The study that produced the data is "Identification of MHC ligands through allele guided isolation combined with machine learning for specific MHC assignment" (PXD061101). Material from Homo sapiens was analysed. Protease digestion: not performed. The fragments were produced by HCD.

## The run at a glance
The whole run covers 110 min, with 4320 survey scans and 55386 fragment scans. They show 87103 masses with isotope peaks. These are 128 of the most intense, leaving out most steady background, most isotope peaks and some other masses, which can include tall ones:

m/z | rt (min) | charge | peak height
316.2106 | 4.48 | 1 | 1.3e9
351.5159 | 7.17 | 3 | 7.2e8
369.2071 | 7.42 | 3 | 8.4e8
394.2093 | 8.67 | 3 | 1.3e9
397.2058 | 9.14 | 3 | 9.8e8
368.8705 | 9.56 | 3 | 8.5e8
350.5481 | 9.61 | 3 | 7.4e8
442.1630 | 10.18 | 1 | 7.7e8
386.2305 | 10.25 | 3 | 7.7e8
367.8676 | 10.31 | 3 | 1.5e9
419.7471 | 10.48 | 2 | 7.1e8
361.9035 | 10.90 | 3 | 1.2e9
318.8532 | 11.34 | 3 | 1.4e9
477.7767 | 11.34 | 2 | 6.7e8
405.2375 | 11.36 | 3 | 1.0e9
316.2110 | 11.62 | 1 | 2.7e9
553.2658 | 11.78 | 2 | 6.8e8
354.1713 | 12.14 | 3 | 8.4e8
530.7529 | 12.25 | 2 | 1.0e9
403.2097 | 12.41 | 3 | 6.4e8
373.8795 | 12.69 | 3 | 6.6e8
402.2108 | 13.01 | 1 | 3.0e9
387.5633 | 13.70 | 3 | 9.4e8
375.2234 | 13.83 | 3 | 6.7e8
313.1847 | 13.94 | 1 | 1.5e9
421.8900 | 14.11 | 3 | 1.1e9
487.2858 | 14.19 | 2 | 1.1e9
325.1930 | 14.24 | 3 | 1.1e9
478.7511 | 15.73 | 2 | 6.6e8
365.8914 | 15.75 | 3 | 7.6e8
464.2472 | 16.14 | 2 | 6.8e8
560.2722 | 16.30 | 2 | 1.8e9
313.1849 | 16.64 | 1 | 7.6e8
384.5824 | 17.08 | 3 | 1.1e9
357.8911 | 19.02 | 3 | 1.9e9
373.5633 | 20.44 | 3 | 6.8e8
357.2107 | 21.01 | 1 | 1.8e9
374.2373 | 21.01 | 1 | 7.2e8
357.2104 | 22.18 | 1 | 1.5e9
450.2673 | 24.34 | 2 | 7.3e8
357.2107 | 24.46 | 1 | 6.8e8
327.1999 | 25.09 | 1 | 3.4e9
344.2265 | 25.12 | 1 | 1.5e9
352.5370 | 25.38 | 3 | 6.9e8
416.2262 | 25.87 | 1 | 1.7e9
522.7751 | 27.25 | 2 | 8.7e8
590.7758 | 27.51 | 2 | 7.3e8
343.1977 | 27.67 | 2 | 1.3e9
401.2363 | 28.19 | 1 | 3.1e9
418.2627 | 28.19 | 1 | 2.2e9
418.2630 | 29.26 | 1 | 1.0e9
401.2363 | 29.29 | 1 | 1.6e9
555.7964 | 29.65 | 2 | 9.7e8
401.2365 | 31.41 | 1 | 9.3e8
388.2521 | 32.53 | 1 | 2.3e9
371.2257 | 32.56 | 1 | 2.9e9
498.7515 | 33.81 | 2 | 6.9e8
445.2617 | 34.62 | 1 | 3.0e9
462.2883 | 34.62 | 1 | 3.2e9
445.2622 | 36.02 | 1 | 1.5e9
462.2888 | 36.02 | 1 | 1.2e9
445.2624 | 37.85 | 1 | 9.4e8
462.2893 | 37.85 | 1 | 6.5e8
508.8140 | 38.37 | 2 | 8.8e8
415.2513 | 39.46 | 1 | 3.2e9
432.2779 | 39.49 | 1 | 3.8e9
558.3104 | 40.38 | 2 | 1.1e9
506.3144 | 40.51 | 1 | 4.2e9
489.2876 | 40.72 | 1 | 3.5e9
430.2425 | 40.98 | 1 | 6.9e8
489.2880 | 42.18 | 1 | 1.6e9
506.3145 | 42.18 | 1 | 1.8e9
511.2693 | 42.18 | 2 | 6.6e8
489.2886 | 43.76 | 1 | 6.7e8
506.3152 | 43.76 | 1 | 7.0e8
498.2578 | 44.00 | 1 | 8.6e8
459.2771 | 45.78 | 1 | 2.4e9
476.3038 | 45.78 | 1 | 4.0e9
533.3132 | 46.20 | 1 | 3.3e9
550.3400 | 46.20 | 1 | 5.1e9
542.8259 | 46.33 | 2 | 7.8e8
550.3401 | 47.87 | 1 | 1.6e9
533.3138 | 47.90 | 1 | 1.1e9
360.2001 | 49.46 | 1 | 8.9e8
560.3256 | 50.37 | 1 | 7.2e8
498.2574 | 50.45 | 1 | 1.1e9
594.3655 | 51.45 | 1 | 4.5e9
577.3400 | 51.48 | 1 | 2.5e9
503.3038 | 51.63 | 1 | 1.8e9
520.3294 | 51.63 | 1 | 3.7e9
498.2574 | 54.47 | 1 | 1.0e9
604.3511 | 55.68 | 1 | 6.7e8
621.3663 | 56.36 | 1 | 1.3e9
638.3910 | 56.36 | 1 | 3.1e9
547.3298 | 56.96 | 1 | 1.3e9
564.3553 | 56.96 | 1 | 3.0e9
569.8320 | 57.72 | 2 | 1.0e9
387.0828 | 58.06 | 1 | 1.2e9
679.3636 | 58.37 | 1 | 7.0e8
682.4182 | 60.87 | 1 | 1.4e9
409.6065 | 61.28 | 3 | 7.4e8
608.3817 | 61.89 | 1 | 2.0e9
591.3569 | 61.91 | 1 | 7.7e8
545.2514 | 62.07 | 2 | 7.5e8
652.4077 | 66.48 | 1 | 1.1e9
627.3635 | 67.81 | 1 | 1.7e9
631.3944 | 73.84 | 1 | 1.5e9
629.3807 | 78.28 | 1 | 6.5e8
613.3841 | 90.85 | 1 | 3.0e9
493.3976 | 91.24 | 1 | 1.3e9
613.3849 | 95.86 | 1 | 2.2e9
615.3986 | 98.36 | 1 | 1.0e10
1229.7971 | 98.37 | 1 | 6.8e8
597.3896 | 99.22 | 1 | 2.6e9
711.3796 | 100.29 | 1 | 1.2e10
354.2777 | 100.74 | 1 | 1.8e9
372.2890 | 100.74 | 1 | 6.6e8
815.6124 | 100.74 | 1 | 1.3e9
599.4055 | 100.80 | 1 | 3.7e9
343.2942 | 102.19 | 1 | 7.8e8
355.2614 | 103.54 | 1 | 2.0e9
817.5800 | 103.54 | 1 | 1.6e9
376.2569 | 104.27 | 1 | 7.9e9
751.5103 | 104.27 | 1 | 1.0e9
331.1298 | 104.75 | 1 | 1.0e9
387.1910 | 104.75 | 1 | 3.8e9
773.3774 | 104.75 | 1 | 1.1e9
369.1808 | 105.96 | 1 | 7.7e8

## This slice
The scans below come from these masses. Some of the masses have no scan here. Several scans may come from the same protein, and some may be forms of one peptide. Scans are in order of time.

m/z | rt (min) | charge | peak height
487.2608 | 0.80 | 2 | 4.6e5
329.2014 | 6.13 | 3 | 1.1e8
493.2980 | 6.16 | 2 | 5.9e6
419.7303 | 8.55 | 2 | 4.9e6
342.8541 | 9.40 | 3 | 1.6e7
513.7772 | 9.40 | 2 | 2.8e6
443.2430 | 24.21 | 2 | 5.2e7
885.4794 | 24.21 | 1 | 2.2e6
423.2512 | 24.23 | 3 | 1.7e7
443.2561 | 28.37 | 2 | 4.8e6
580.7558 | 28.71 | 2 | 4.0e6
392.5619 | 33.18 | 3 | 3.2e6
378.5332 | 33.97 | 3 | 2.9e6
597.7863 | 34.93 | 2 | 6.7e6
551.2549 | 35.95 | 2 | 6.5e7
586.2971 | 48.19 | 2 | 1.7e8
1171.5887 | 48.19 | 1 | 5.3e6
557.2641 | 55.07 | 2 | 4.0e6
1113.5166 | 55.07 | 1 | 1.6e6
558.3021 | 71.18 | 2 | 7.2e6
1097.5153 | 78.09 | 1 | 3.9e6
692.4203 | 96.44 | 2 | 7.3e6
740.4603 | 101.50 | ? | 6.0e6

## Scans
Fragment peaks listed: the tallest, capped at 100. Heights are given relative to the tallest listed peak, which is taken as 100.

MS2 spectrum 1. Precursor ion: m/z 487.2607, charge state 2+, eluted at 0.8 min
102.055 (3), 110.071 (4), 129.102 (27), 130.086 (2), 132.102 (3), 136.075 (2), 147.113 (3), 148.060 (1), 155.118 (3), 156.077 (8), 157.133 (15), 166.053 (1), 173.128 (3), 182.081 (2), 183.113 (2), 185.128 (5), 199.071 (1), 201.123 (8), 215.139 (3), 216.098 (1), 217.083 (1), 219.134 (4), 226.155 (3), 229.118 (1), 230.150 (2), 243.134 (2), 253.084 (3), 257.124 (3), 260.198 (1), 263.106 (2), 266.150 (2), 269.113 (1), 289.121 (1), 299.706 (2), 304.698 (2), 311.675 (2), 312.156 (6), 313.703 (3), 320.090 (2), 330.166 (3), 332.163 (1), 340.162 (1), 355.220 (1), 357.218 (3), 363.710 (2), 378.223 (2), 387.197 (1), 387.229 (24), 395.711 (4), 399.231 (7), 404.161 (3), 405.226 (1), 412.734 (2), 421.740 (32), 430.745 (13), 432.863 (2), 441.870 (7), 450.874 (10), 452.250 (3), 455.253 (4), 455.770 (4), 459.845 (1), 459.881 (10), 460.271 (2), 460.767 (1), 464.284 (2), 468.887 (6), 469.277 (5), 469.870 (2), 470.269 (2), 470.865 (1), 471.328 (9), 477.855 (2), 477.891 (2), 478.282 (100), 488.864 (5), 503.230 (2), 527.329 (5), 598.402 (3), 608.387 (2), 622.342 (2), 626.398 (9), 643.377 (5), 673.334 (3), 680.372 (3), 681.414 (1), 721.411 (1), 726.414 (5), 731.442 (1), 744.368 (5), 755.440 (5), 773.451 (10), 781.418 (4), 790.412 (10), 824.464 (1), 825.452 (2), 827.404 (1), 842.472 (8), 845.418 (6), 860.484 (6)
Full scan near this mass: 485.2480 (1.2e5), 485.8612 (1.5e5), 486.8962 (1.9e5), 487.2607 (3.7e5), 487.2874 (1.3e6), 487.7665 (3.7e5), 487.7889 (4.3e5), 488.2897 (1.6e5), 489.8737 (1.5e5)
Interpretation: KTAGLVM(+15.99)TH
Chance of being right: 90%
Alternatives: none found
From: Condensin complex subunit 1 (NCAPD2, Q15021)
Peak assignments: 156.077: y1 +H | 257.124: y2 +T | 404.161: y3 +M(+15.99) | 503.230: y4 +V | 673.334: y6 +GL | 744.368: y7 +A | 845.418: y8 +T | 230.150: b2 +KT | 340.162: y3-CH4SO | 680.372: y7-CH4SO | 781.418: y8-CH4SO | 827.404: y8-H2O | 110.071: H immonium

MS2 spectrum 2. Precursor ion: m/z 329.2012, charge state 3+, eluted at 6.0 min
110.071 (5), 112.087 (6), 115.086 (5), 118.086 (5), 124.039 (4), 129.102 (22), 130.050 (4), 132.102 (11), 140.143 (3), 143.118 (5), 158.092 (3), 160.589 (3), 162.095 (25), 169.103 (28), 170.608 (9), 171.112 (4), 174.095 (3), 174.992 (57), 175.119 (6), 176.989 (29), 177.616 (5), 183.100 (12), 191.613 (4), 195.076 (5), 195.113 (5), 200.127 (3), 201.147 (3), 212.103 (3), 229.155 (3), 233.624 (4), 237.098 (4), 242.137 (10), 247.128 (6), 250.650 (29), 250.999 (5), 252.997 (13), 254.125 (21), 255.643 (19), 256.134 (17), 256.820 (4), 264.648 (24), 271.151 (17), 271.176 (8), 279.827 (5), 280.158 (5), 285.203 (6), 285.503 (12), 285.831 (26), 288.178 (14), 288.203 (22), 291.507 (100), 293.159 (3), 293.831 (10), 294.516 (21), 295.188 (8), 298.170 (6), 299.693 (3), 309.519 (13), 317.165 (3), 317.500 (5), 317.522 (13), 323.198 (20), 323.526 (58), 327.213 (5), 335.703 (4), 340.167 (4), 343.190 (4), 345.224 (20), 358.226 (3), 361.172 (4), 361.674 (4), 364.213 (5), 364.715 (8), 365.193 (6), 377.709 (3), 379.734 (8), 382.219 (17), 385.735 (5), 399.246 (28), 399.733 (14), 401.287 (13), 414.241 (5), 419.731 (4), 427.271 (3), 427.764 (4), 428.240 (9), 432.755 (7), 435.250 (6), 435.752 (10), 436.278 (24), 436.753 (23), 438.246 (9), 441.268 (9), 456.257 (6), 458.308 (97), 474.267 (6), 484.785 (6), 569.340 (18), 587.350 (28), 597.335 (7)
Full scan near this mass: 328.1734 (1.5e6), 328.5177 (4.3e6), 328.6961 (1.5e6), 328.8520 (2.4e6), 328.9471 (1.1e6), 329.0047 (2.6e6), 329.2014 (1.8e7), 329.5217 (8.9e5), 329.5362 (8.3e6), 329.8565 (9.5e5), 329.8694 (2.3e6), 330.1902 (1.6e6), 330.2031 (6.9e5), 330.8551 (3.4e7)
Interpretation: NRKEGLRL
Chance of being right: 98%
Alternatives: none found
From: Interferon regulatory factor 3 (IRF3, Q14653)
Peak assignments: 132.102: y1 +L | 288.203: y2 +R | 401.287: y3 +L | 201.147: y3 2+ | 458.308: y4 +G | 587.350: y5 +E | 358.226: y6 2+ +K | 436.278: y7 2+ +R | 271.151: b2 +NR | 399.246: b3 +K | 200.127: b3 2+ | 264.648: b4 2+ +E | 293.159: b5 2+ +G | 271.176: y2-NH3 | 569.340: y5-H2O | 427.271: y7-H2O 2+ | 427.764: y7-NH3 2+ | 254.125: b2-NH3 | 382.219: b3-NH3 | 191.613: b3-NH3 2+ | 255.643: b4-H2O 2+ | 256.134: b4-NH3 2+ | 323.198: precursor-H2O 3+ | 323.526: precursor-NH3 3+ | 327.213: GLR internal | 456.257: EGLR internal | 112.087: R-NH3 immonium

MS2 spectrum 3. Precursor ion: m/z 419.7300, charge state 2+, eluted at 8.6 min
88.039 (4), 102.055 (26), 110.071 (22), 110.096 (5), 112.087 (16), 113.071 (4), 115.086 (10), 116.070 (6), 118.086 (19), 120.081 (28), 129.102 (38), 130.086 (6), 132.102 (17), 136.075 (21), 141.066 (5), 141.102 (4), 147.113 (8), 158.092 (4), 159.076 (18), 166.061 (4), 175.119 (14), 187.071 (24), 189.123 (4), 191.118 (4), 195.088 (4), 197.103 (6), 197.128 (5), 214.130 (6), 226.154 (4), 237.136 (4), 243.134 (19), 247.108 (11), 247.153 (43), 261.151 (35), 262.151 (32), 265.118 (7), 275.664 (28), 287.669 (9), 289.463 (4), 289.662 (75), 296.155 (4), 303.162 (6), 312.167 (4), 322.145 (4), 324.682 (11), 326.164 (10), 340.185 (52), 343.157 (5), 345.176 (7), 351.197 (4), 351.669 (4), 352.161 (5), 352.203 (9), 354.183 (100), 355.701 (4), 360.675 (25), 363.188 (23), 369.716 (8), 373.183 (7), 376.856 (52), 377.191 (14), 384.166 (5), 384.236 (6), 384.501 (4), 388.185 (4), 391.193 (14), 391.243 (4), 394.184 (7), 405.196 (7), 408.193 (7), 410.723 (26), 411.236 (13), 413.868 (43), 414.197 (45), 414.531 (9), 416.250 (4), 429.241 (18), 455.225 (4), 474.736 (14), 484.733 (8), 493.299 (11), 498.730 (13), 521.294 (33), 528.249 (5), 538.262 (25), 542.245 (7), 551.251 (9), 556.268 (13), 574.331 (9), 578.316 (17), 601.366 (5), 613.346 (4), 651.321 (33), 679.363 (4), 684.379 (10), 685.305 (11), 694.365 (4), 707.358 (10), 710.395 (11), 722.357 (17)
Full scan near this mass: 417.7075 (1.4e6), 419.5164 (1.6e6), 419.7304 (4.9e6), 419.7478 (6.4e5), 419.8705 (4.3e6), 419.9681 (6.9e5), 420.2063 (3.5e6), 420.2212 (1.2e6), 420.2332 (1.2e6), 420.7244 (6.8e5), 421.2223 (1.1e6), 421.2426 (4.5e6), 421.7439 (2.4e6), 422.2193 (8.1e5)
Interpretation: GRLGHGEL
Chance of being right: 55%
Alternatives: GRIGHGEL [35%]
I/L variants: identical fragment masses.
From: Mediator of RNA polymerase II transcription subunit 13-like (MED13L, Q71F56) (or a close relative)
Peak assignments for the leading candidate: 132.102: y1 +L | 455.225: y4 +HGE | 214.130: b2 +GR | 384.236: b4 +LG | 521.294: b5 +H | 261.151: b5 2+ | 578.316: b6 +G | 289.662: b6 2+ | 707.358: b7 +E | 354.183: b7 2+ | 243.134: y2-H2O | 197.103: b2-NH3 | 345.176: b7-H2O 2+ | 493.299: a5 | 679.363: a7 | 410.723: precursor-H2O 2+ | 102.055: E immonium | 110.071: H immonium | 112.087: R-NH3 immonium

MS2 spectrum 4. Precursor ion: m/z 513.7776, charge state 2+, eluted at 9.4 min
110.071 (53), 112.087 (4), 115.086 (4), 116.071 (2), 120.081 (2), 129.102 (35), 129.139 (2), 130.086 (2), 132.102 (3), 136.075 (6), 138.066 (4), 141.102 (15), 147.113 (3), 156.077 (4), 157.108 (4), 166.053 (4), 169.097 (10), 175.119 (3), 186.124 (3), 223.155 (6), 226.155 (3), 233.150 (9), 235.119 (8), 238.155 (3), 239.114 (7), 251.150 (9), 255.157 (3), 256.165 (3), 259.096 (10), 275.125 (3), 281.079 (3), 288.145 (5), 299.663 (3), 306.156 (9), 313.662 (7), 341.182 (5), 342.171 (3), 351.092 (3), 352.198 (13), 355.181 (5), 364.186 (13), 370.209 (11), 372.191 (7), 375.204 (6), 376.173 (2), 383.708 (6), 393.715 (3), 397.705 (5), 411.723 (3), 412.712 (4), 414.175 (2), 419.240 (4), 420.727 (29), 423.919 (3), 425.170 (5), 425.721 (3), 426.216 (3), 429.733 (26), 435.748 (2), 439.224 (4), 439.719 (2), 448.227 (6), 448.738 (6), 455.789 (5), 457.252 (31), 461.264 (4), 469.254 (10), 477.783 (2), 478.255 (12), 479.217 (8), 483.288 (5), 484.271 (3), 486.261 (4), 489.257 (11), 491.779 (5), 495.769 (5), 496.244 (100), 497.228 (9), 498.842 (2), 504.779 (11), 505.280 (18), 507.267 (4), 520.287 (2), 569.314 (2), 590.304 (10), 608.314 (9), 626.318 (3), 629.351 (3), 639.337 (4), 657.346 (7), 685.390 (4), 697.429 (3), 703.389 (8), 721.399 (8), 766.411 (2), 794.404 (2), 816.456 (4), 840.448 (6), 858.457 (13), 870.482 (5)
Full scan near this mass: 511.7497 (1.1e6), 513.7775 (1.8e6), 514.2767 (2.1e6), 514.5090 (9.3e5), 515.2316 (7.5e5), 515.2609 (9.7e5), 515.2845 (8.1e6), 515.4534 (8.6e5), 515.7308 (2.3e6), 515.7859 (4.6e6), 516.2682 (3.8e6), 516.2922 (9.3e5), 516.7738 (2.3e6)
Interpretation: APHLTHHTL
Chance of being right: 99%
Alternatives: none found
From: Queuine tRNA-ribosyltransferase accessory subunit 2 (QTRT2, Q9H974)
Peak assignments: 132.102: y1 +L | 233.150: y2 +T | 370.209: y3 +H | 507.267: y4 +H | 608.314: y5 +T | 721.399: y6 +L | 858.457: y7 +H | 429.733: y7 2+ | 478.255: y8 2+ +P | 169.097: b2 +AP | 306.156: b3 +H | 419.240: b4 +L | 520.287: b5 +T | 657.346: b6 +H | 794.404: b7 +H | 397.705: b7 2+ | 448.227: b8 2+ +T | 352.198: y3-H2O | 489.257: y4-H2O | 590.304: y5-H2O | 703.389: y6-H2O | 840.448: y7-H2O | 420.727: y7-H2O 2+ | 469.254: y8-H2O 2+ | 288.145: b3-H2O | 639.337: b6-H2O | 439.224: b8-H2O 2+ | 141.102: a2 | 629.351: a6 | 766.411: a7 | 223.155: HL-CO internal | 235.119: PH internal | 239.114: TH internal | 251.150: HL internal | 275.125: HH internal | 376.173: THH internal | 110.071: H immonium

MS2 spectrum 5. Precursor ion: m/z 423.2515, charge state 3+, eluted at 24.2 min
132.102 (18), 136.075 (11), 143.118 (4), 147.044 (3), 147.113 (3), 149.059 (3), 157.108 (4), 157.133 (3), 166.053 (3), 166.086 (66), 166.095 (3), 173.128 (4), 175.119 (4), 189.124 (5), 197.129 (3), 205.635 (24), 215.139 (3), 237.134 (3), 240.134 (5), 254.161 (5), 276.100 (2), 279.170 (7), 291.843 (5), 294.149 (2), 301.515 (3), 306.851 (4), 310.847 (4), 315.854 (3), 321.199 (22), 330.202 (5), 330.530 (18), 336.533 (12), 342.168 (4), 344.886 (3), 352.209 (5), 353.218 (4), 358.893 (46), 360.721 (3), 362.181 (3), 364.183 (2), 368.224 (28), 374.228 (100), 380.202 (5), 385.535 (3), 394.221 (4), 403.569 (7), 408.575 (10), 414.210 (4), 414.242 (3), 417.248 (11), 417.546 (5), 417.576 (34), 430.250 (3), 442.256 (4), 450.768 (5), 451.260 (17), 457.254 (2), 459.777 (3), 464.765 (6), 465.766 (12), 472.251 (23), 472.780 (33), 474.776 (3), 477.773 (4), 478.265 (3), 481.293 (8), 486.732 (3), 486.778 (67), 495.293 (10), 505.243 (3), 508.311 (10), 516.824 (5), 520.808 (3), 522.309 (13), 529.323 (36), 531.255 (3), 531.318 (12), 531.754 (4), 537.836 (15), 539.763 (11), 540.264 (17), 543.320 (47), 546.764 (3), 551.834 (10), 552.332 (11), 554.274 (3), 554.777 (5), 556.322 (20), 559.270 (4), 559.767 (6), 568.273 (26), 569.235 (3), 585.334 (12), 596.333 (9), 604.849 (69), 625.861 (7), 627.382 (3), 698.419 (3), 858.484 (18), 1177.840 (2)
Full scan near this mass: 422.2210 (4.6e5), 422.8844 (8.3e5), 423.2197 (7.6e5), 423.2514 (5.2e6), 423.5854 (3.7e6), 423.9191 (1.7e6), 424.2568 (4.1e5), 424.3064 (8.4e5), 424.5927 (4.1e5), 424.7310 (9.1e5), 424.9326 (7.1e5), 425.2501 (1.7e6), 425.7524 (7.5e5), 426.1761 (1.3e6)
Interpretation: RPRPGRPTALF
Chance of being right: 99%
Alternatives: none found
From: SH2 domain-containing protein 3A (SH2D3A, Q9BRG2)
Peak assignments: 166.086: y1 +F | 279.170: y2 +L | 451.260: y4 +TA | 858.484: y8 | 556.322: y10 2+ +PR | 254.161: b2 +RP | 205.635: b3 2+ +R | 360.721: b6 2+ +PGR | 459.777: b8 2+ +PT | 495.293: b9 2+ +A | 551.834: b10 2+ +L | 237.134: b2-NH3 | 352.209: b6-NH3 2+ | 450.768: b8-H2O 2+ | 486.778: b9-NH3 2+ | 543.320: b10-NH3 2+ | 417.248: precursor-H2O 3+ | 417.576: precursor-NH3 3+ | 552.332: b10 2+ iso1

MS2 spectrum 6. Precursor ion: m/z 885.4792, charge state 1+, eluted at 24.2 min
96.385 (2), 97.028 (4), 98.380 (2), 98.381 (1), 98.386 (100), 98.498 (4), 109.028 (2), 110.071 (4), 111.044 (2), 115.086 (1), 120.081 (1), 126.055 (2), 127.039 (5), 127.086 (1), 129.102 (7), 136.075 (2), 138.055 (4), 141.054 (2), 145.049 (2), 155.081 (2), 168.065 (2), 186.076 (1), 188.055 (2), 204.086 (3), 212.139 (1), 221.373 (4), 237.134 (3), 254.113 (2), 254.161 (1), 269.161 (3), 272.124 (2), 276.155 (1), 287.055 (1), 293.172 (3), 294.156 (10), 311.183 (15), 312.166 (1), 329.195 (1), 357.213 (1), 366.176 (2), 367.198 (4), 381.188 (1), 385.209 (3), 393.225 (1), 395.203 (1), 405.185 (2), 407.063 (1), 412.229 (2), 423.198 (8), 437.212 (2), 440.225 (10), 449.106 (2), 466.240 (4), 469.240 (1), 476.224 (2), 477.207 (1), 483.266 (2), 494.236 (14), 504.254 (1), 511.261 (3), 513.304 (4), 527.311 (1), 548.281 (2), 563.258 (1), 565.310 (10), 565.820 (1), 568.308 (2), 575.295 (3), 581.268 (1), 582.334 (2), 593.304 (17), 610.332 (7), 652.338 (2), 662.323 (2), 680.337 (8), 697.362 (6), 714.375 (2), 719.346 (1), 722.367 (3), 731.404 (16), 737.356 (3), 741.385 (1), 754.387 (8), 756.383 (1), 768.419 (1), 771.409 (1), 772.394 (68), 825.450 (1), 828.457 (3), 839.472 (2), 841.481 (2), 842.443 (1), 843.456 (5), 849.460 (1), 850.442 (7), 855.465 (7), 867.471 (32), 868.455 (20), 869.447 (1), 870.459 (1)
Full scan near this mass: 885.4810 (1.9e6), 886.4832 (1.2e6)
Interpretation: GPREAVSGL
Chance of being right: 99%
Alternatives: none found
From: Transmembrane protein 39B (TMEM39B, Q9GZU3)
Peak assignments: 276.155: y3 +SGL | 731.404: y7 | 828.457: y8 +P | 155.081: b2 +GP | 311.183: b3 +R | 440.225: b4 +E | 511.261: b5 +A | 610.332: b6 +V | 697.362: b7 +S | 754.387: b8 +G | 357.213: y4-H2O | 714.375: y7-NH3 | 423.198: b4-NH3 | 494.236: b5-NH3 | 593.304: b6-NH3 | 680.337: b7-NH3 | 737.356: b8-NH3 | 127.086: a2 | 412.229: a4 | 483.266: a5 | 582.334: a6 | 867.471: precursor-H2O | 868.455: precursor-NH3

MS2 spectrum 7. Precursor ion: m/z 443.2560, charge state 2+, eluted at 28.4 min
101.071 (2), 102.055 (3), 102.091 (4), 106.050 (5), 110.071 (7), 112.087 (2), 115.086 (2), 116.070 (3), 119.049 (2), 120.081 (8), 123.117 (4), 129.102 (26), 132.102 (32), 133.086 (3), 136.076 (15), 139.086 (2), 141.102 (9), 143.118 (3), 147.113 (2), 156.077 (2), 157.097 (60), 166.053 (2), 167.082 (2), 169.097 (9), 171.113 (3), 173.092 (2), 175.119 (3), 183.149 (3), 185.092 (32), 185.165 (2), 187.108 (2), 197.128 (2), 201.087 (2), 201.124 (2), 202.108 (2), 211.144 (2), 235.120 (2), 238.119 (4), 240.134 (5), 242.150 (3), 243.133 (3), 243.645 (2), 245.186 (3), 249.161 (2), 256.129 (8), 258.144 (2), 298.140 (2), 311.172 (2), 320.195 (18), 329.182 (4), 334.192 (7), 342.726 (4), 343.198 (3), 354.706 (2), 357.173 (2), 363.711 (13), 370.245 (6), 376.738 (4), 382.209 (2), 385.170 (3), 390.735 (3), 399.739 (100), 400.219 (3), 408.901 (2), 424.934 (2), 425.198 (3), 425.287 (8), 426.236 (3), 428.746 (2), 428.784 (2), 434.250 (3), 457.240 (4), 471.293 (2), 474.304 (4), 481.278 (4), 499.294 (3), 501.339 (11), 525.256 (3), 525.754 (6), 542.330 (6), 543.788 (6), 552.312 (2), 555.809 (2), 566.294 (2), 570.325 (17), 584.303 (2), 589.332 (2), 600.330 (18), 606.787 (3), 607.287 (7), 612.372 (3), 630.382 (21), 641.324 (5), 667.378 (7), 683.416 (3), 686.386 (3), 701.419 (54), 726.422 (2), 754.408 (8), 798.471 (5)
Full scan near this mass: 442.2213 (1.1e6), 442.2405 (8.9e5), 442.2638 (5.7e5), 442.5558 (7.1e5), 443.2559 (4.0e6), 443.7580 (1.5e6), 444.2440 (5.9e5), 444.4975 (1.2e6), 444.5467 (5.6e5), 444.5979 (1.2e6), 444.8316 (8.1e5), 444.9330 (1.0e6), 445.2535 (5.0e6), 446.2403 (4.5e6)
Interpretation: SPAEKAGLL
Chance of being right: 99%
Alternatives: none found
From: Na(+)/H(+) exchange regulatory cofactor NHE-RF1 (NHERF1, O14745)
Peak assignments: 132.102: y1 +L | 245.186: y2 +L | 501.339: y5 +KAG | 630.382: y6 +E | 701.419: y7 +A | 798.471: y8 +P | 399.739: y8 2+ | 185.092: b2 +SP | 256.129: b3 +A | 385.170: b4 +E | 584.303: b6 +KA | 641.324: b7 +G | 754.408: b8 +L | 612.372: y6-H2O | 390.735: y8-H2O 2+ | 167.082: b2-H2O | 238.119: b3-H2O | 566.294: b6-H2O | 157.097: a2 | 434.250: precursor-H2O 2+ | 141.102: PA-CO internal | 143.118: GL-CO internal | 169.097: PA internal | 171.113: GL internal | 173.092: AE-CO internal | 201.087: AE internal | 240.134: EK-H2O internal | 242.150: AGL internal | 258.144: EK internal | 298.140: PAE internal | 311.172: AEK-H2O internal | 329.182: AEK internal | 370.245: KAGL internal | 400.219: AEKA internal | 426.236: PAEK internal | 102.055: E immonium

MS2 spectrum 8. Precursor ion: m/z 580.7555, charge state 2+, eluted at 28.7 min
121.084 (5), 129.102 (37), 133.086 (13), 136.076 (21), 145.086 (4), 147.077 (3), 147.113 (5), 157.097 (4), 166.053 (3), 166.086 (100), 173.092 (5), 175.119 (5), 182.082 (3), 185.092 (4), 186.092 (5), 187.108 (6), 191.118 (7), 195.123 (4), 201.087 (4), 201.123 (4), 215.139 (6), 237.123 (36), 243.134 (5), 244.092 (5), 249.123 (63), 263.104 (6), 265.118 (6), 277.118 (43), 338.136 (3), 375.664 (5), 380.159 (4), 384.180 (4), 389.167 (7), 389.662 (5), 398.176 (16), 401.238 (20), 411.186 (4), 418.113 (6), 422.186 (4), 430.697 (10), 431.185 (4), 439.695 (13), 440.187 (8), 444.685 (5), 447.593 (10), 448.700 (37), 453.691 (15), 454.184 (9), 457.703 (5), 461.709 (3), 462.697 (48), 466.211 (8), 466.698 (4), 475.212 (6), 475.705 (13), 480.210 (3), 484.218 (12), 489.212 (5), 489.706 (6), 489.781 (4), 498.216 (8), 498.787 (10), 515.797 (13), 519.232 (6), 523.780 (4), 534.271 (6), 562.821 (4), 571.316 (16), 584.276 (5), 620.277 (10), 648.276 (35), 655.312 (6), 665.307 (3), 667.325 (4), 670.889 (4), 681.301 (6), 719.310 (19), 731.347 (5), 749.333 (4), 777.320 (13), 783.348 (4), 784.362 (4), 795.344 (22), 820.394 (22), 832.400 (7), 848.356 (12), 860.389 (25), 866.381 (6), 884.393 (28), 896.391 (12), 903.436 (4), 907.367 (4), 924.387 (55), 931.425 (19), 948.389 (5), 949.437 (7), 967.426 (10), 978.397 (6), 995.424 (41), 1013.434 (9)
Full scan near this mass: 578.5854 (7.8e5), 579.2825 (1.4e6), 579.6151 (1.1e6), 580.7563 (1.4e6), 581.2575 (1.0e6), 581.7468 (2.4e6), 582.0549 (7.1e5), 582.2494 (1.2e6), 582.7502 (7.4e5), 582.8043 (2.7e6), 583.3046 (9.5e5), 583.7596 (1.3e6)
Interpretation: FETRM(+15.99)NEAF
Chance of being right: 99%
Alternatives: none found
From: Transcription intermediary factor 1-beta (TRIM28, Q13263)
Peak assignments: 166.086: y1 +F | 237.123: y2 +A | 480.210: y4 +NE | 783.348: y6 +RM(+15.99) | 884.393: y7 +T | 1013.434: y8 +E | 277.118: b2 +FE | 534.271: b4 +TR | 681.301: b5 +M(+15.99) | 795.344: b6 +N | 398.176: b6 2+ | 924.387: b7 +E | 462.697: b7 2+ | 995.424: b8 +A | 498.216: b8 2+ | 820.394: y7-CH4SO | 866.381: y7-H2O | 949.437: y8-CH4SO | 731.347: b6-CH4SO | 389.167: b6-H2O 2+ | 389.662: b6-NH3 2+ | 860.389: b7-CH4SO | 907.367: b7-NH3 | 453.691: b7-H2O 2+ | 454.184: b7-NH3 2+ | 931.425: b8-CH4SO | 978.397: b8-NH3 | 489.212: b8-H2O 2+ | 489.706: b8-NH3 2+ | 249.123: a2 | 896.391: a7 | 967.426: a8 | 173.092: EA-CO internal | 201.087: EA internal | 244.092: NE internal | 519.232: TRM(+15.99)N internal

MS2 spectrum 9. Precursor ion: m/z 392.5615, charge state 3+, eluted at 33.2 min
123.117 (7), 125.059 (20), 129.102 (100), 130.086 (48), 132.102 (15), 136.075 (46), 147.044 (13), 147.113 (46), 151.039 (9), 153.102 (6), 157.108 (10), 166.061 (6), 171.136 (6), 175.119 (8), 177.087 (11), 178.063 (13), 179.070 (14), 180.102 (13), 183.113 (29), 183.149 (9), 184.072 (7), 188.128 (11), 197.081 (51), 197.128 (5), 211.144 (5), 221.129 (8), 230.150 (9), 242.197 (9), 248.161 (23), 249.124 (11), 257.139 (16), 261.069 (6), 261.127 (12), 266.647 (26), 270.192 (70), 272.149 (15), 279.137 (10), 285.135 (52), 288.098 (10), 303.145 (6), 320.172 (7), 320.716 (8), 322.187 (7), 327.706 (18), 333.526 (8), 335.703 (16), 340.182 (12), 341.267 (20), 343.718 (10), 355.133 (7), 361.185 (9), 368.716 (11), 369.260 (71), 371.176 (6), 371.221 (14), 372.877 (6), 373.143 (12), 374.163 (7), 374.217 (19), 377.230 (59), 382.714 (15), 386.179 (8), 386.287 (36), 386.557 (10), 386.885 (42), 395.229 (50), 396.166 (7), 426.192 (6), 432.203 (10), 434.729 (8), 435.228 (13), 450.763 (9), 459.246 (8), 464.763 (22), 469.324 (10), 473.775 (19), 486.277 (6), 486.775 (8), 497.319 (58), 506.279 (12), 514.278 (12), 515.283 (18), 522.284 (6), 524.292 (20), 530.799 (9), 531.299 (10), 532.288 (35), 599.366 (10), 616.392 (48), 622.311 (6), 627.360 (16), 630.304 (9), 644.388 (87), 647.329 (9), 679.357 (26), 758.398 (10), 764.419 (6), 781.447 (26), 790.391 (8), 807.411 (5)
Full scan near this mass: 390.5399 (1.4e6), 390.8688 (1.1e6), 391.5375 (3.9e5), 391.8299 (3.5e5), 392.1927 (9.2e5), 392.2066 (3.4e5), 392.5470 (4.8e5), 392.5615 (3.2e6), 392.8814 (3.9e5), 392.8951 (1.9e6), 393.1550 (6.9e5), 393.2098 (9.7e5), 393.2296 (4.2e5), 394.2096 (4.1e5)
Interpretation: RLVQFHFTK
Chance of being right: 99%
Alternatives: none found
From: Prostate tumor-overexpressed gene 1 protein (PTOV1, Q86YD1)
Peak assignments: 147.113: y1 +K | 248.161: y2 +T | 395.229: y3 +F | 532.288: y4 +H | 266.647: y4 2+ | 679.357: y5 +F | 340.182: y5 2+ | 807.411: y6 +Q | 270.192: b2 +RL | 369.260: b3 +V | 497.319: b4 +Q | 644.388: b5 +F | 781.447: b6 +H | 464.763: b7 2+ +F | 515.283: b8 2+ +T | 129.102: y1-H2O | 130.086: y1-NH3 | 230.150: y2-H2O | 514.278: y4-H2O | 790.391: y6-NH3 | 627.360: b5-NH3 | 764.419: b6-NH3 | 382.714: b6-NH3 2+ | 506.279: b8-H2O 2+ | 242.197: a2 | 341.267: a3 | 469.324: a4 | 616.392: a5 | 386.557: precursor-H2O 3+ | 386.885: precursor-NH3 3+ | 221.129: FT-CO internal | 249.124: FT internal | 257.139: FH-CO internal | 285.135: FH internal | 386.179: HFT internal | 432.203: FHF internal

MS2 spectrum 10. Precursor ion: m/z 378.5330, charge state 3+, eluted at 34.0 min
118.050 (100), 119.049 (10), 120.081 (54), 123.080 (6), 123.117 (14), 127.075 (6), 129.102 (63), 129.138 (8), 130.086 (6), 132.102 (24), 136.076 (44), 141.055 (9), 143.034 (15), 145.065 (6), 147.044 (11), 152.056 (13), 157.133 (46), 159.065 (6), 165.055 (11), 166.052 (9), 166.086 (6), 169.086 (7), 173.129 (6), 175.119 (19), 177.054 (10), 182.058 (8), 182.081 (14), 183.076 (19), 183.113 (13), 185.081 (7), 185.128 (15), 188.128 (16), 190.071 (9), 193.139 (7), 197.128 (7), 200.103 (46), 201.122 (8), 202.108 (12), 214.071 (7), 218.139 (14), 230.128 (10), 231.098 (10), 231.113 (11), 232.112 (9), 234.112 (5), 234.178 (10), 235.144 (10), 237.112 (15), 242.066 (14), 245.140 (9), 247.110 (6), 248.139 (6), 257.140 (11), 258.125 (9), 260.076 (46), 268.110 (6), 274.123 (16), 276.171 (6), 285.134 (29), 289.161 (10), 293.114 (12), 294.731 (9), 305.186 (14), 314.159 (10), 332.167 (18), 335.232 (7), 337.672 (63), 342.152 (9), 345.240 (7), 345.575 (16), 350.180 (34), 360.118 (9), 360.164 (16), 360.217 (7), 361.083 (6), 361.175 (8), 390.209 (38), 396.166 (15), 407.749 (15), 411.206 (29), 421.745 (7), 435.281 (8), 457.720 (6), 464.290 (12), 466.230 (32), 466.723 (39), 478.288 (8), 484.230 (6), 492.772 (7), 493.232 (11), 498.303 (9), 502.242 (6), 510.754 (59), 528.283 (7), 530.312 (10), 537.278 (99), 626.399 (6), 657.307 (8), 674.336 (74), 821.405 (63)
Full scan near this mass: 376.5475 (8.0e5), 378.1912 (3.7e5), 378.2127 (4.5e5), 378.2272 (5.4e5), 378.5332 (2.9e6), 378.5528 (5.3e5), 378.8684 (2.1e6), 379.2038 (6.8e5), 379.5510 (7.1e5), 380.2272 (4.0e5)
Interpretation: LAQFHFTNR
Chance of being right: 99%
Alternatives: none found
From: Prostate tumor-overexpressed gene 1 protein (PTOV1, Q86YD1)
Peak assignments: 175.119: y1 +R | 289.161: y2 +N | 390.209: y3 +T | 537.278: y4 +F | 674.336: y5 +H | 337.672: y5 2+ | 821.405: y6 +F | 411.206: y6 2+ | 510.754: y8 2+ +AQ | 185.128: b2 +LA | 657.307: y5-NH3 | 466.230: y7-H2O 2+ | 466.723: y7-NH3 2+ | 502.242: y8-NH3 2+ | 157.133: a2 | 484.230: AQFH internal | 120.081: F immonium

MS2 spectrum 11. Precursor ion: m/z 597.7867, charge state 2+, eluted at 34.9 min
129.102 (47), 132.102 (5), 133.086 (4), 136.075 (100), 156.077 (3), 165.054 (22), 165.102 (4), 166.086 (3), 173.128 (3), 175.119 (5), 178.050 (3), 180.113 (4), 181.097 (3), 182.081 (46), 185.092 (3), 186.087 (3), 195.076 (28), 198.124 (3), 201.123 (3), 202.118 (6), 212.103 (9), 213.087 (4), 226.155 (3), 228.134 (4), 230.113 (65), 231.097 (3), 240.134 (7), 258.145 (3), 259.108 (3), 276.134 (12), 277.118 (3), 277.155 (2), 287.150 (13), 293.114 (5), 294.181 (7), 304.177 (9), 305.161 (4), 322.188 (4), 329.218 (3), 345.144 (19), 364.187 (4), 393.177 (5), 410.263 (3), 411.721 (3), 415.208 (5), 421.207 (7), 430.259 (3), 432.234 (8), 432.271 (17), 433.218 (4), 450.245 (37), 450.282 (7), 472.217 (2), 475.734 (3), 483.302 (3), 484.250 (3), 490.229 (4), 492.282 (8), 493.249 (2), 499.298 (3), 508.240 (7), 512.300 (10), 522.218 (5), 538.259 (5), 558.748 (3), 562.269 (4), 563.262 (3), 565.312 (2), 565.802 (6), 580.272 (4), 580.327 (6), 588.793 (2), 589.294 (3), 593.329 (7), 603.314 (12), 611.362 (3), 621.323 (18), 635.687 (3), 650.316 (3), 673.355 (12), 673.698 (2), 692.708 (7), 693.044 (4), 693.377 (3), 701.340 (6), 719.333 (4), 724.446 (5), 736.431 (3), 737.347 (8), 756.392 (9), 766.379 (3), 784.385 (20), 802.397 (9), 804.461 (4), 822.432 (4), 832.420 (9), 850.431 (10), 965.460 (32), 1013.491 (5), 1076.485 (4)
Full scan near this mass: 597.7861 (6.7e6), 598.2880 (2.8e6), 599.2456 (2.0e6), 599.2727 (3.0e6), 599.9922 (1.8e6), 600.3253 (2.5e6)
Interpretation: TQYEKSLYY
Chance of being right: 99%
Alternatives: none found
From: Eukaryotic translation initiation factor 3 subunit J (EIF3J, O75822)
Peak assignments: 182.081: y1 +Y | 345.144: y2 +Y | 673.355: y5 +KSL | 802.397: y6 +E | 965.460: y7 +Y | 230.113: b2 +TQ | 393.177: b3 +Y | 522.218: b4 +E | 650.316: b5 +K | 737.347: b6 +S | 850.431: b7 +L | 1013.491: b8 +Y | 784.385: y6-H2O | 1076.485: y8-NH3 | 538.259: y8-H2O 2+ | 212.103: b2-H2O | 213.087: b2-NH3 | 719.333: b6-H2O | 832.420: b7-H2O | 202.118: a2 | 822.432: a7 | 173.128: SL-CO internal | 201.123: SL internal | 240.134: EK-H2O internal | 258.145: EK internal | 277.155: LY internal | 293.114: YE internal | 329.218: KSL internal | 364.187: SLY internal | 421.207: YEK internal | 492.282: KSLY internal | 508.240: YEKS internal | 136.075: Y immonium

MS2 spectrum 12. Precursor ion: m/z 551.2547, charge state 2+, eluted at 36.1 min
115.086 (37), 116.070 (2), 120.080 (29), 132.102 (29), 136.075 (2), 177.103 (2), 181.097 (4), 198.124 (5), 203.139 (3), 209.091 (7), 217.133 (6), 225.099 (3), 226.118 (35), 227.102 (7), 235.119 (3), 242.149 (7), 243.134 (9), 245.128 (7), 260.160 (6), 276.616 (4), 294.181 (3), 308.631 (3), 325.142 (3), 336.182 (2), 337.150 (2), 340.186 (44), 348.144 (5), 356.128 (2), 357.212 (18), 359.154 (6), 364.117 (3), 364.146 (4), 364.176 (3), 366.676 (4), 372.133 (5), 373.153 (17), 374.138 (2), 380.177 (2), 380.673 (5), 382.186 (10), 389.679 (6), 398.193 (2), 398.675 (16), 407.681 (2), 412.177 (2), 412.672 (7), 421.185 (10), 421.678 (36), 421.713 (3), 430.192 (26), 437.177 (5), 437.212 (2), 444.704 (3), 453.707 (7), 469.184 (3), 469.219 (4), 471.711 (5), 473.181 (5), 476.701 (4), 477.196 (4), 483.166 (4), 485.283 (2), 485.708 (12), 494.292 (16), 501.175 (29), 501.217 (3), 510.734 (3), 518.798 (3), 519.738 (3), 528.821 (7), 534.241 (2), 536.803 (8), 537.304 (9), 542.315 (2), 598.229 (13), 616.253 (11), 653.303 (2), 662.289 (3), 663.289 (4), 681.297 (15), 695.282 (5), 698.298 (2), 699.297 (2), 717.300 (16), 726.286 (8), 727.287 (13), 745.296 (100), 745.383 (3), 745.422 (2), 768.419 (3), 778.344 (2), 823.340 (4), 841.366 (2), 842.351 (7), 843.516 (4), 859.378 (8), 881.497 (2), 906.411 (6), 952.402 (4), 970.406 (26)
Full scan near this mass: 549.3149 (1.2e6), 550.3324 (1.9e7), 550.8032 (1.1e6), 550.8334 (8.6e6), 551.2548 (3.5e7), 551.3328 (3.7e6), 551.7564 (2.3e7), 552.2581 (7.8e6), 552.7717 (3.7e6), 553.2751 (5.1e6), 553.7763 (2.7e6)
Interpretation: FPHSM(+15.99)EPQL
Chance of being right: 99%
Alternatives: none found
From: mRNA turnover protein 4 homolog (MRTO4, Q9UKD2)
Peak assignments: 132.102: y1 +L | 260.160: y2 +Q | 357.212: y3 +P | 245.128: b2 +FP | 382.186: b3 +H | 469.219: b4 +S | 616.253: b5 +M(+15.99) | 308.631: b5 2+ | 745.296: b6 +E | 373.153: b6 2+ | 842.351: b7 +P | 421.678: b7 2+ | 970.406: b8 +Q | 485.708: b8 2+ | 242.149: y2-H2O | 243.134: y2-NH3 | 340.186: y3-NH3 | 364.176: b3-H2O | 681.297: b6-CH4SO | 727.287: b6-H2O | 364.146: b6-H2O 2+ | 412.672: b7-H2O 2+ | 906.411: b8-CH4SO | 952.402: b8-H2O | 476.701: b8-H2O 2+ | 477.196: b8-NH3 2+ | 217.133: a2 | 717.300: a6 | 198.124: PQ-CO internal | 209.091: EP-H2O internal | 225.099: HS internal | 226.118: PQ internal | 227.102: EP internal | 235.119: PH internal | 356.128: M(+15.99)EP-H2O internal | 364.117: SM(+15.99)E internal | 372.133: HSM(+15.99) internal | 374.138: M(+15.99)EP internal | 469.184: PHSM(+15.99) internal | 501.175: HSM(+15.99)E internal | 598.229: PHSM(+15.99)E internal | 695.282: PHSM(+15.99)EP internal | 120.080: F immonium

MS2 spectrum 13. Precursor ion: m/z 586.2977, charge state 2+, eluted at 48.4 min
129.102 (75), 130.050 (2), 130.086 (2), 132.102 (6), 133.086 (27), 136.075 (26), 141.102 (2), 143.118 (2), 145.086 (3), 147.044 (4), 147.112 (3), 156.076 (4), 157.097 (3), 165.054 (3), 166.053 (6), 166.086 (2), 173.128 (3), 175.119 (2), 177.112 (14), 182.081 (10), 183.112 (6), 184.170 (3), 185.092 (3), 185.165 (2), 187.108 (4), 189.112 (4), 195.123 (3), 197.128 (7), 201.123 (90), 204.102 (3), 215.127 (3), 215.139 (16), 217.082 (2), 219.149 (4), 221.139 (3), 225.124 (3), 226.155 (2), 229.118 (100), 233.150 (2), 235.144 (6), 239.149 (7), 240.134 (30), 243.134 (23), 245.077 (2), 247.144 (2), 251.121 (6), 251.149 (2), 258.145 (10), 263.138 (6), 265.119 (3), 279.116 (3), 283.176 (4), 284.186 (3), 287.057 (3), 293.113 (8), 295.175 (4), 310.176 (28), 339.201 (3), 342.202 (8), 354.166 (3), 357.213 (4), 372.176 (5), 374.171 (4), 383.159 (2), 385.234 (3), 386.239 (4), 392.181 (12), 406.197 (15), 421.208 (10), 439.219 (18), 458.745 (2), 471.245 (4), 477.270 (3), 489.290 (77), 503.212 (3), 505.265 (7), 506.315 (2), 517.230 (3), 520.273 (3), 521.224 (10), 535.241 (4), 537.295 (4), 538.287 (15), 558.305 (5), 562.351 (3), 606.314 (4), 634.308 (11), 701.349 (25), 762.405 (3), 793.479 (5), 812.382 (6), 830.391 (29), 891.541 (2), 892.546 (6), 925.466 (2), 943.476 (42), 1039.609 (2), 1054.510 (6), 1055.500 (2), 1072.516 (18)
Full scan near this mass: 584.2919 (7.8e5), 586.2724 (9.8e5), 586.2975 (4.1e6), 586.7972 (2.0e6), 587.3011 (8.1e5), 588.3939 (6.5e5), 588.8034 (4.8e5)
Interpretation: VEIEYVEKY
Chance of being right: 99%
Alternatives: none found
From: Ribosome biogenesis protein WDR12 (WDR12, Q9GZL7)
Peak assignments: 182.081: y1 +Y | 310.176: y2 +K | 439.219: y3 +E | 538.287: y4 +V | 701.349: y5 +Y | 830.391: y6 +E | 943.476: y7 +I | 1072.516: y8 +E | 229.118: b2 +VE | 342.202: b3 +I | 471.245: b4 +E | 634.308: b5 +Y | 421.208: y3-H2O | 520.273: y4-H2O | 812.382: y6-H2O | 925.466: y7-H2O | 1054.510: y8-H2O | 1055.500: y8-NH3 | 201.123: a2 | 606.314: a5 | 215.139: EI-CO internal | 225.124: EI-H2O internal | 235.144: YV-CO internal | 240.134: EK-H2O internal | 243.134: EI internal | 258.145: EK internal | 263.138: YV internal | 265.119: EY-CO internal | 293.113: EY internal | 339.201: VEK-H2O internal | 354.166: EIE-H2O internal | 357.213: VEK internal | 372.176: EIE internal | 374.171: EYV-H2O internal | 392.181: EYV internal | 406.197: IEY internal | 505.265: IEYV internal | 521.224: EYVE internal | 535.241: EIEY internal | 136.075: Y immonium

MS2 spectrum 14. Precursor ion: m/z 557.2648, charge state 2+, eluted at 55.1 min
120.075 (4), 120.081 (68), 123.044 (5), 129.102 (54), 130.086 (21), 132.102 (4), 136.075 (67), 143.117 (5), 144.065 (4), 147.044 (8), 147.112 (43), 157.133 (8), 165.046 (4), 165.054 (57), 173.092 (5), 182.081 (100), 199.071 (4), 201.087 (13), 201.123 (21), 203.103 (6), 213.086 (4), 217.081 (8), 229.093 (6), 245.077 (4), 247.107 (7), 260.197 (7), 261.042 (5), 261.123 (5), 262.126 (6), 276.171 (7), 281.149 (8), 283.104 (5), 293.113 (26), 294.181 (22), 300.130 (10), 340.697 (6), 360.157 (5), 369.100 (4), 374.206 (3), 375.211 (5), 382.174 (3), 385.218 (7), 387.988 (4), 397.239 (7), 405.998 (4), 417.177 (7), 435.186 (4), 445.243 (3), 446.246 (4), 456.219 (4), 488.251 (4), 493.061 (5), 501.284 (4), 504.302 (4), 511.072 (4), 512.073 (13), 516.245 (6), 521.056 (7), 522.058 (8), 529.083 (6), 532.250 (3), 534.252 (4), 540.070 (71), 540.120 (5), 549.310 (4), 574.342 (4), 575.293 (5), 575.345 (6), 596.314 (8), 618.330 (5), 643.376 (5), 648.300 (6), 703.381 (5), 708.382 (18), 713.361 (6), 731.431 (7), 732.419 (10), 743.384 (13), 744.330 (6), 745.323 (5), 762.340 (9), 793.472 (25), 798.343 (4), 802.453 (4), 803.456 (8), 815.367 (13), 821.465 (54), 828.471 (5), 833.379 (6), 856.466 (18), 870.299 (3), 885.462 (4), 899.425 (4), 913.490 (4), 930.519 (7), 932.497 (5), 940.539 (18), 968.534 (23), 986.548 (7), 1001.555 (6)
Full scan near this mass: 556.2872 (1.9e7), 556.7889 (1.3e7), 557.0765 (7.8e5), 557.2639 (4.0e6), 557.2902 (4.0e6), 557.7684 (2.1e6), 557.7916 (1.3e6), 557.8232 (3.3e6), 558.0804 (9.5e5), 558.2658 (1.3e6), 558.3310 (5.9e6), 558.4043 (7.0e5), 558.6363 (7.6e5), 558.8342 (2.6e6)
Interpretation: ETFGVNNAVY
Chance of being right: 99%
Alternatives: none found
From: Eukaryotic translation initiation factor 3 subunit J (EIF3J, O75822)
Peak assignments: 182.081: y1 +Y | 281.149: y2 +V | 435.186: b4 | 534.252: b5 +V | 648.300: b6 +N | 762.340: b7 +N | 833.379: b8 +A | 213.086: b2-H2O | 360.157: b3-H2O | 417.177: b4-H2O | 516.245: b5-H2O | 744.330: b7-H2O | 815.367: b8-H2O | 203.103: a2 | 300.130: NNA internal | 120.081: F immonium | 136.075: Y immonium

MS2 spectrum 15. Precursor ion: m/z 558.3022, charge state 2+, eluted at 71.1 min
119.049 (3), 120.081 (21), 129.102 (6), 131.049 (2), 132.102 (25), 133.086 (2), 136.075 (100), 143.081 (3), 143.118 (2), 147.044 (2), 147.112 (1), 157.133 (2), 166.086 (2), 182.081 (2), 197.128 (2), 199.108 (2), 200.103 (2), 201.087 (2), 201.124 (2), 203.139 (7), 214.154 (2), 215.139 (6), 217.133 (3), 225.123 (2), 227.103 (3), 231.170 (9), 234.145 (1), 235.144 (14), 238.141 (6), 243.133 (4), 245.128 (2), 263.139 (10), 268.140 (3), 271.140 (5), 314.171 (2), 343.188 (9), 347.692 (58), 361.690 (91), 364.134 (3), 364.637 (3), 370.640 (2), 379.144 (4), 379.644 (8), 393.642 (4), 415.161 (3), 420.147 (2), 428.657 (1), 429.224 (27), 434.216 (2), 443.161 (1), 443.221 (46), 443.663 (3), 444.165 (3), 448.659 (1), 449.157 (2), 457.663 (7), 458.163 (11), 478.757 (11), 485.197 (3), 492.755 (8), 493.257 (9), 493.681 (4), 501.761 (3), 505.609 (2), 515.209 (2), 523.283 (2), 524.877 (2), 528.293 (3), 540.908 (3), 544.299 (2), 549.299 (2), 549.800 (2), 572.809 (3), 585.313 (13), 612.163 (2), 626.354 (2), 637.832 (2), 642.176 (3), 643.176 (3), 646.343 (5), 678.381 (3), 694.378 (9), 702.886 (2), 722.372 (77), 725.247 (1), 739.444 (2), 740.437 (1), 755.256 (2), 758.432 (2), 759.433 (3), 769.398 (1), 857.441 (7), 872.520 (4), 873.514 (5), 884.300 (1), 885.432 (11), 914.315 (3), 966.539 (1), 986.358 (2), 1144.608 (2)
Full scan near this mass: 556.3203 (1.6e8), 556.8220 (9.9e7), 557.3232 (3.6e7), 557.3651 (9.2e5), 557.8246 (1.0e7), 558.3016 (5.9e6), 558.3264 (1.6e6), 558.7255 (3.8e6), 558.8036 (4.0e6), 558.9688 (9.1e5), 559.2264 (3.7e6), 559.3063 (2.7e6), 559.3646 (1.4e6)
Interpretation: (-17.03)-QRIFGHYVL
Chance of being right: 95%
Alternatives: none found
From: Homeobox protein cut-like 1 (CUX1, P39880)
Peak assignments: 132.102: y1 +L | 231.170: y2 +V | 268.140: b2 +(-17.03)-QR | 528.293: b4 +IF | 585.313: b5 +G | 722.372: b6 +H | 361.690: b6 2+ | 885.432: b7 +Y | 443.221: b7 2+ | 492.755: b8 2+ +V | 434.216: b7-H2O 2+ | 694.378: a6 | 857.441: a7 | 549.299: precursor-H2O 2+ | 235.144: YV-CO internal | 263.139: YV internal | 120.081: F immonium | 136.075: Y immonium | 493.257: b8 2+ iso1 | 549.800: precursor-H2O 2+ iso1

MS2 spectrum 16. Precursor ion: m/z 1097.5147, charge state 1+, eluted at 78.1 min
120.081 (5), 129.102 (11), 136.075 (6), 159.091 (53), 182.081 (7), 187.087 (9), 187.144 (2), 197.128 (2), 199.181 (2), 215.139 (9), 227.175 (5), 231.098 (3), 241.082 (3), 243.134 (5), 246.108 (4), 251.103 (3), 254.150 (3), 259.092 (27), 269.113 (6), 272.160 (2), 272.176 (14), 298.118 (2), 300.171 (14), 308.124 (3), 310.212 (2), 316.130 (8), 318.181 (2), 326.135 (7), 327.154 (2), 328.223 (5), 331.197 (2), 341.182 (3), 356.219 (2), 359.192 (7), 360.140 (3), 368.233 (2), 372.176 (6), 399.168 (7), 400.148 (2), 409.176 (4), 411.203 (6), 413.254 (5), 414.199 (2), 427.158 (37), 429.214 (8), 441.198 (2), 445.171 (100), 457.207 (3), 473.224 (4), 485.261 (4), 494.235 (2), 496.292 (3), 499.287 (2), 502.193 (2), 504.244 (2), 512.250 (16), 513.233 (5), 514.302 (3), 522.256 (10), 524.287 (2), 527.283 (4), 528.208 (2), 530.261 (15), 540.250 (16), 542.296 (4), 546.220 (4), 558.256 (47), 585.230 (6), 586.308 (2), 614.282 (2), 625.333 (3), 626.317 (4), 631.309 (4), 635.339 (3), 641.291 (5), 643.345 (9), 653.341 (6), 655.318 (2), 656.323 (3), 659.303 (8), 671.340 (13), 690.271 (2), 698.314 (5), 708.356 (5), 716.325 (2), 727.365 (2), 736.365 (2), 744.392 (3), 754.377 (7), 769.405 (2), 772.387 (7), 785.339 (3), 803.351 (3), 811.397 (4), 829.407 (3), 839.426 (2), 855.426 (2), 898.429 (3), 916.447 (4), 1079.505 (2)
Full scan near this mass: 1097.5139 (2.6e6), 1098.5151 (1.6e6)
Interpretation: EEWILTGSY
Chance of being right: 99%
Alternatives: none found
From: Ribosome biogenesis protein WDR12 (WDR12, Q9GZL7)
Peak assignments: 182.081: y1 +Y | 269.113: y2 +S | 326.135: y3 +G | 839.426: y7 | 259.092: b2 +EE | 445.171: b3 +W | 558.256: b4 +I | 671.340: b5 +L | 772.387: b6 +T | 829.407: b7 +G | 916.447: b8 +S | 251.103: y2-H2O | 308.124: y3-H2O | 409.176: y4-H2O | 522.256: y5-H2O | 635.339: y6-H2O | 540.250: b4-H2O | 754.377: b6-H2O | 811.397: b7-H2O | 898.429: b8-H2O | 231.098: a2 | 530.261: a4 | 643.345: a5 | 744.392: a6 | 1079.505: precursor-H2O | 187.144: LT-CO internal | 197.128: LT-H2O internal | 199.181: IL-CO internal | 215.139: LT internal | 227.175: IL internal | 246.108: TGS internal | 254.150: LTG-H2O internal | 272.160: LTG internal | 272.176: WI-CO internal | 298.118: EW-H2O internal | 300.171: WI internal | 310.212: ILT-H2O internal | 316.130: EW internal | 328.223: ILT internal | 359.192: LTGS internal | 411.203: EWI-H2O internal | 413.254: WIL internal | 429.214: EWI internal | 514.302: WILT internal | 542.296: EWIL internal | 136.075: Y immonium | 159.091: W immonium

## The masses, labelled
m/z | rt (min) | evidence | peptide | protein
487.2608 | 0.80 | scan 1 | KTAGLVM(+15.99)TH | NCAPD2
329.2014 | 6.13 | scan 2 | NRKEGLRL | IRF3
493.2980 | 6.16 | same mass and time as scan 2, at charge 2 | NRKEGLRL | IRF3
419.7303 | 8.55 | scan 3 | GRLGHGEL (I or L uncertain) | MED13L (or a close relative)
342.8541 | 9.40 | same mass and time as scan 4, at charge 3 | APHLTHHTL | QTRT2
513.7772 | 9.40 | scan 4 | APHLTHHTL | QTRT2
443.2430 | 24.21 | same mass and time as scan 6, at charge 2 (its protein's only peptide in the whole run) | GPREAVSGL | TMEM39B (rests on one peptide)
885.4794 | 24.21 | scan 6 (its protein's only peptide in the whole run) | GPREAVSGL | TMEM39B (rests on one peptide)
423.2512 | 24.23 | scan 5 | RPRPGRPTALF | SH2D3A
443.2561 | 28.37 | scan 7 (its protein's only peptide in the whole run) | SPAEKAGLL | NHERF1 (rests on one peptide)
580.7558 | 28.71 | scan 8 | FETRM(+15.99)NEAF | TRIM28
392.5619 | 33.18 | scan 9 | RLVQFHFTK | PTOV1
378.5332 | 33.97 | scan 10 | LAQFHFTNR | PTOV1
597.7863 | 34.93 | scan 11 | TQYEKSLYY | EIF3J
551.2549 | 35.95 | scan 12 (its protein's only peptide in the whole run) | FPHSM(+15.99)EPQL | MRTO4 (rests on one peptide)
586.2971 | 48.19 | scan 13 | VEIEYVEKY | WDR12
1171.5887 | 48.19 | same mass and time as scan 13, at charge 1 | VEIEYVEKY | WDR12
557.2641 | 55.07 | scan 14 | ETFGVNNAVY | EIF3J
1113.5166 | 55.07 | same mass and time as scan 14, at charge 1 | ETFGVNNAVY | EIF3J
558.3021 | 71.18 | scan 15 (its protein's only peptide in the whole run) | (-17.03)-QRIFGHYVL | CUX1 (rests on one peptide)
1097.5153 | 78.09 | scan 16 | EEWILTGSY | WDR12
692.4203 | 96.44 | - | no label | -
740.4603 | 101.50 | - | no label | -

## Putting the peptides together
- Scans 9 and 10: 2 peptides of Prostate tumor-overexpressed gene 1 protein (PTOV1, Q86YD1). These scans cover residues 162-170 and 323-331 of its 416 residues.
- Scans 11 and 14: 2 peptides of Eukaryotic translation initiation factor 3 subunit J (EIF3J, O75822). These scans cover residues 134-143 and 168-176 of its 258 residues.
- Scans 13 and 16: 2 peptides of Ribosome biogenesis protein WDR12 (WDR12, Q9GZL7). These scans cover residues 81-89 and 111-119 of its 423 residues.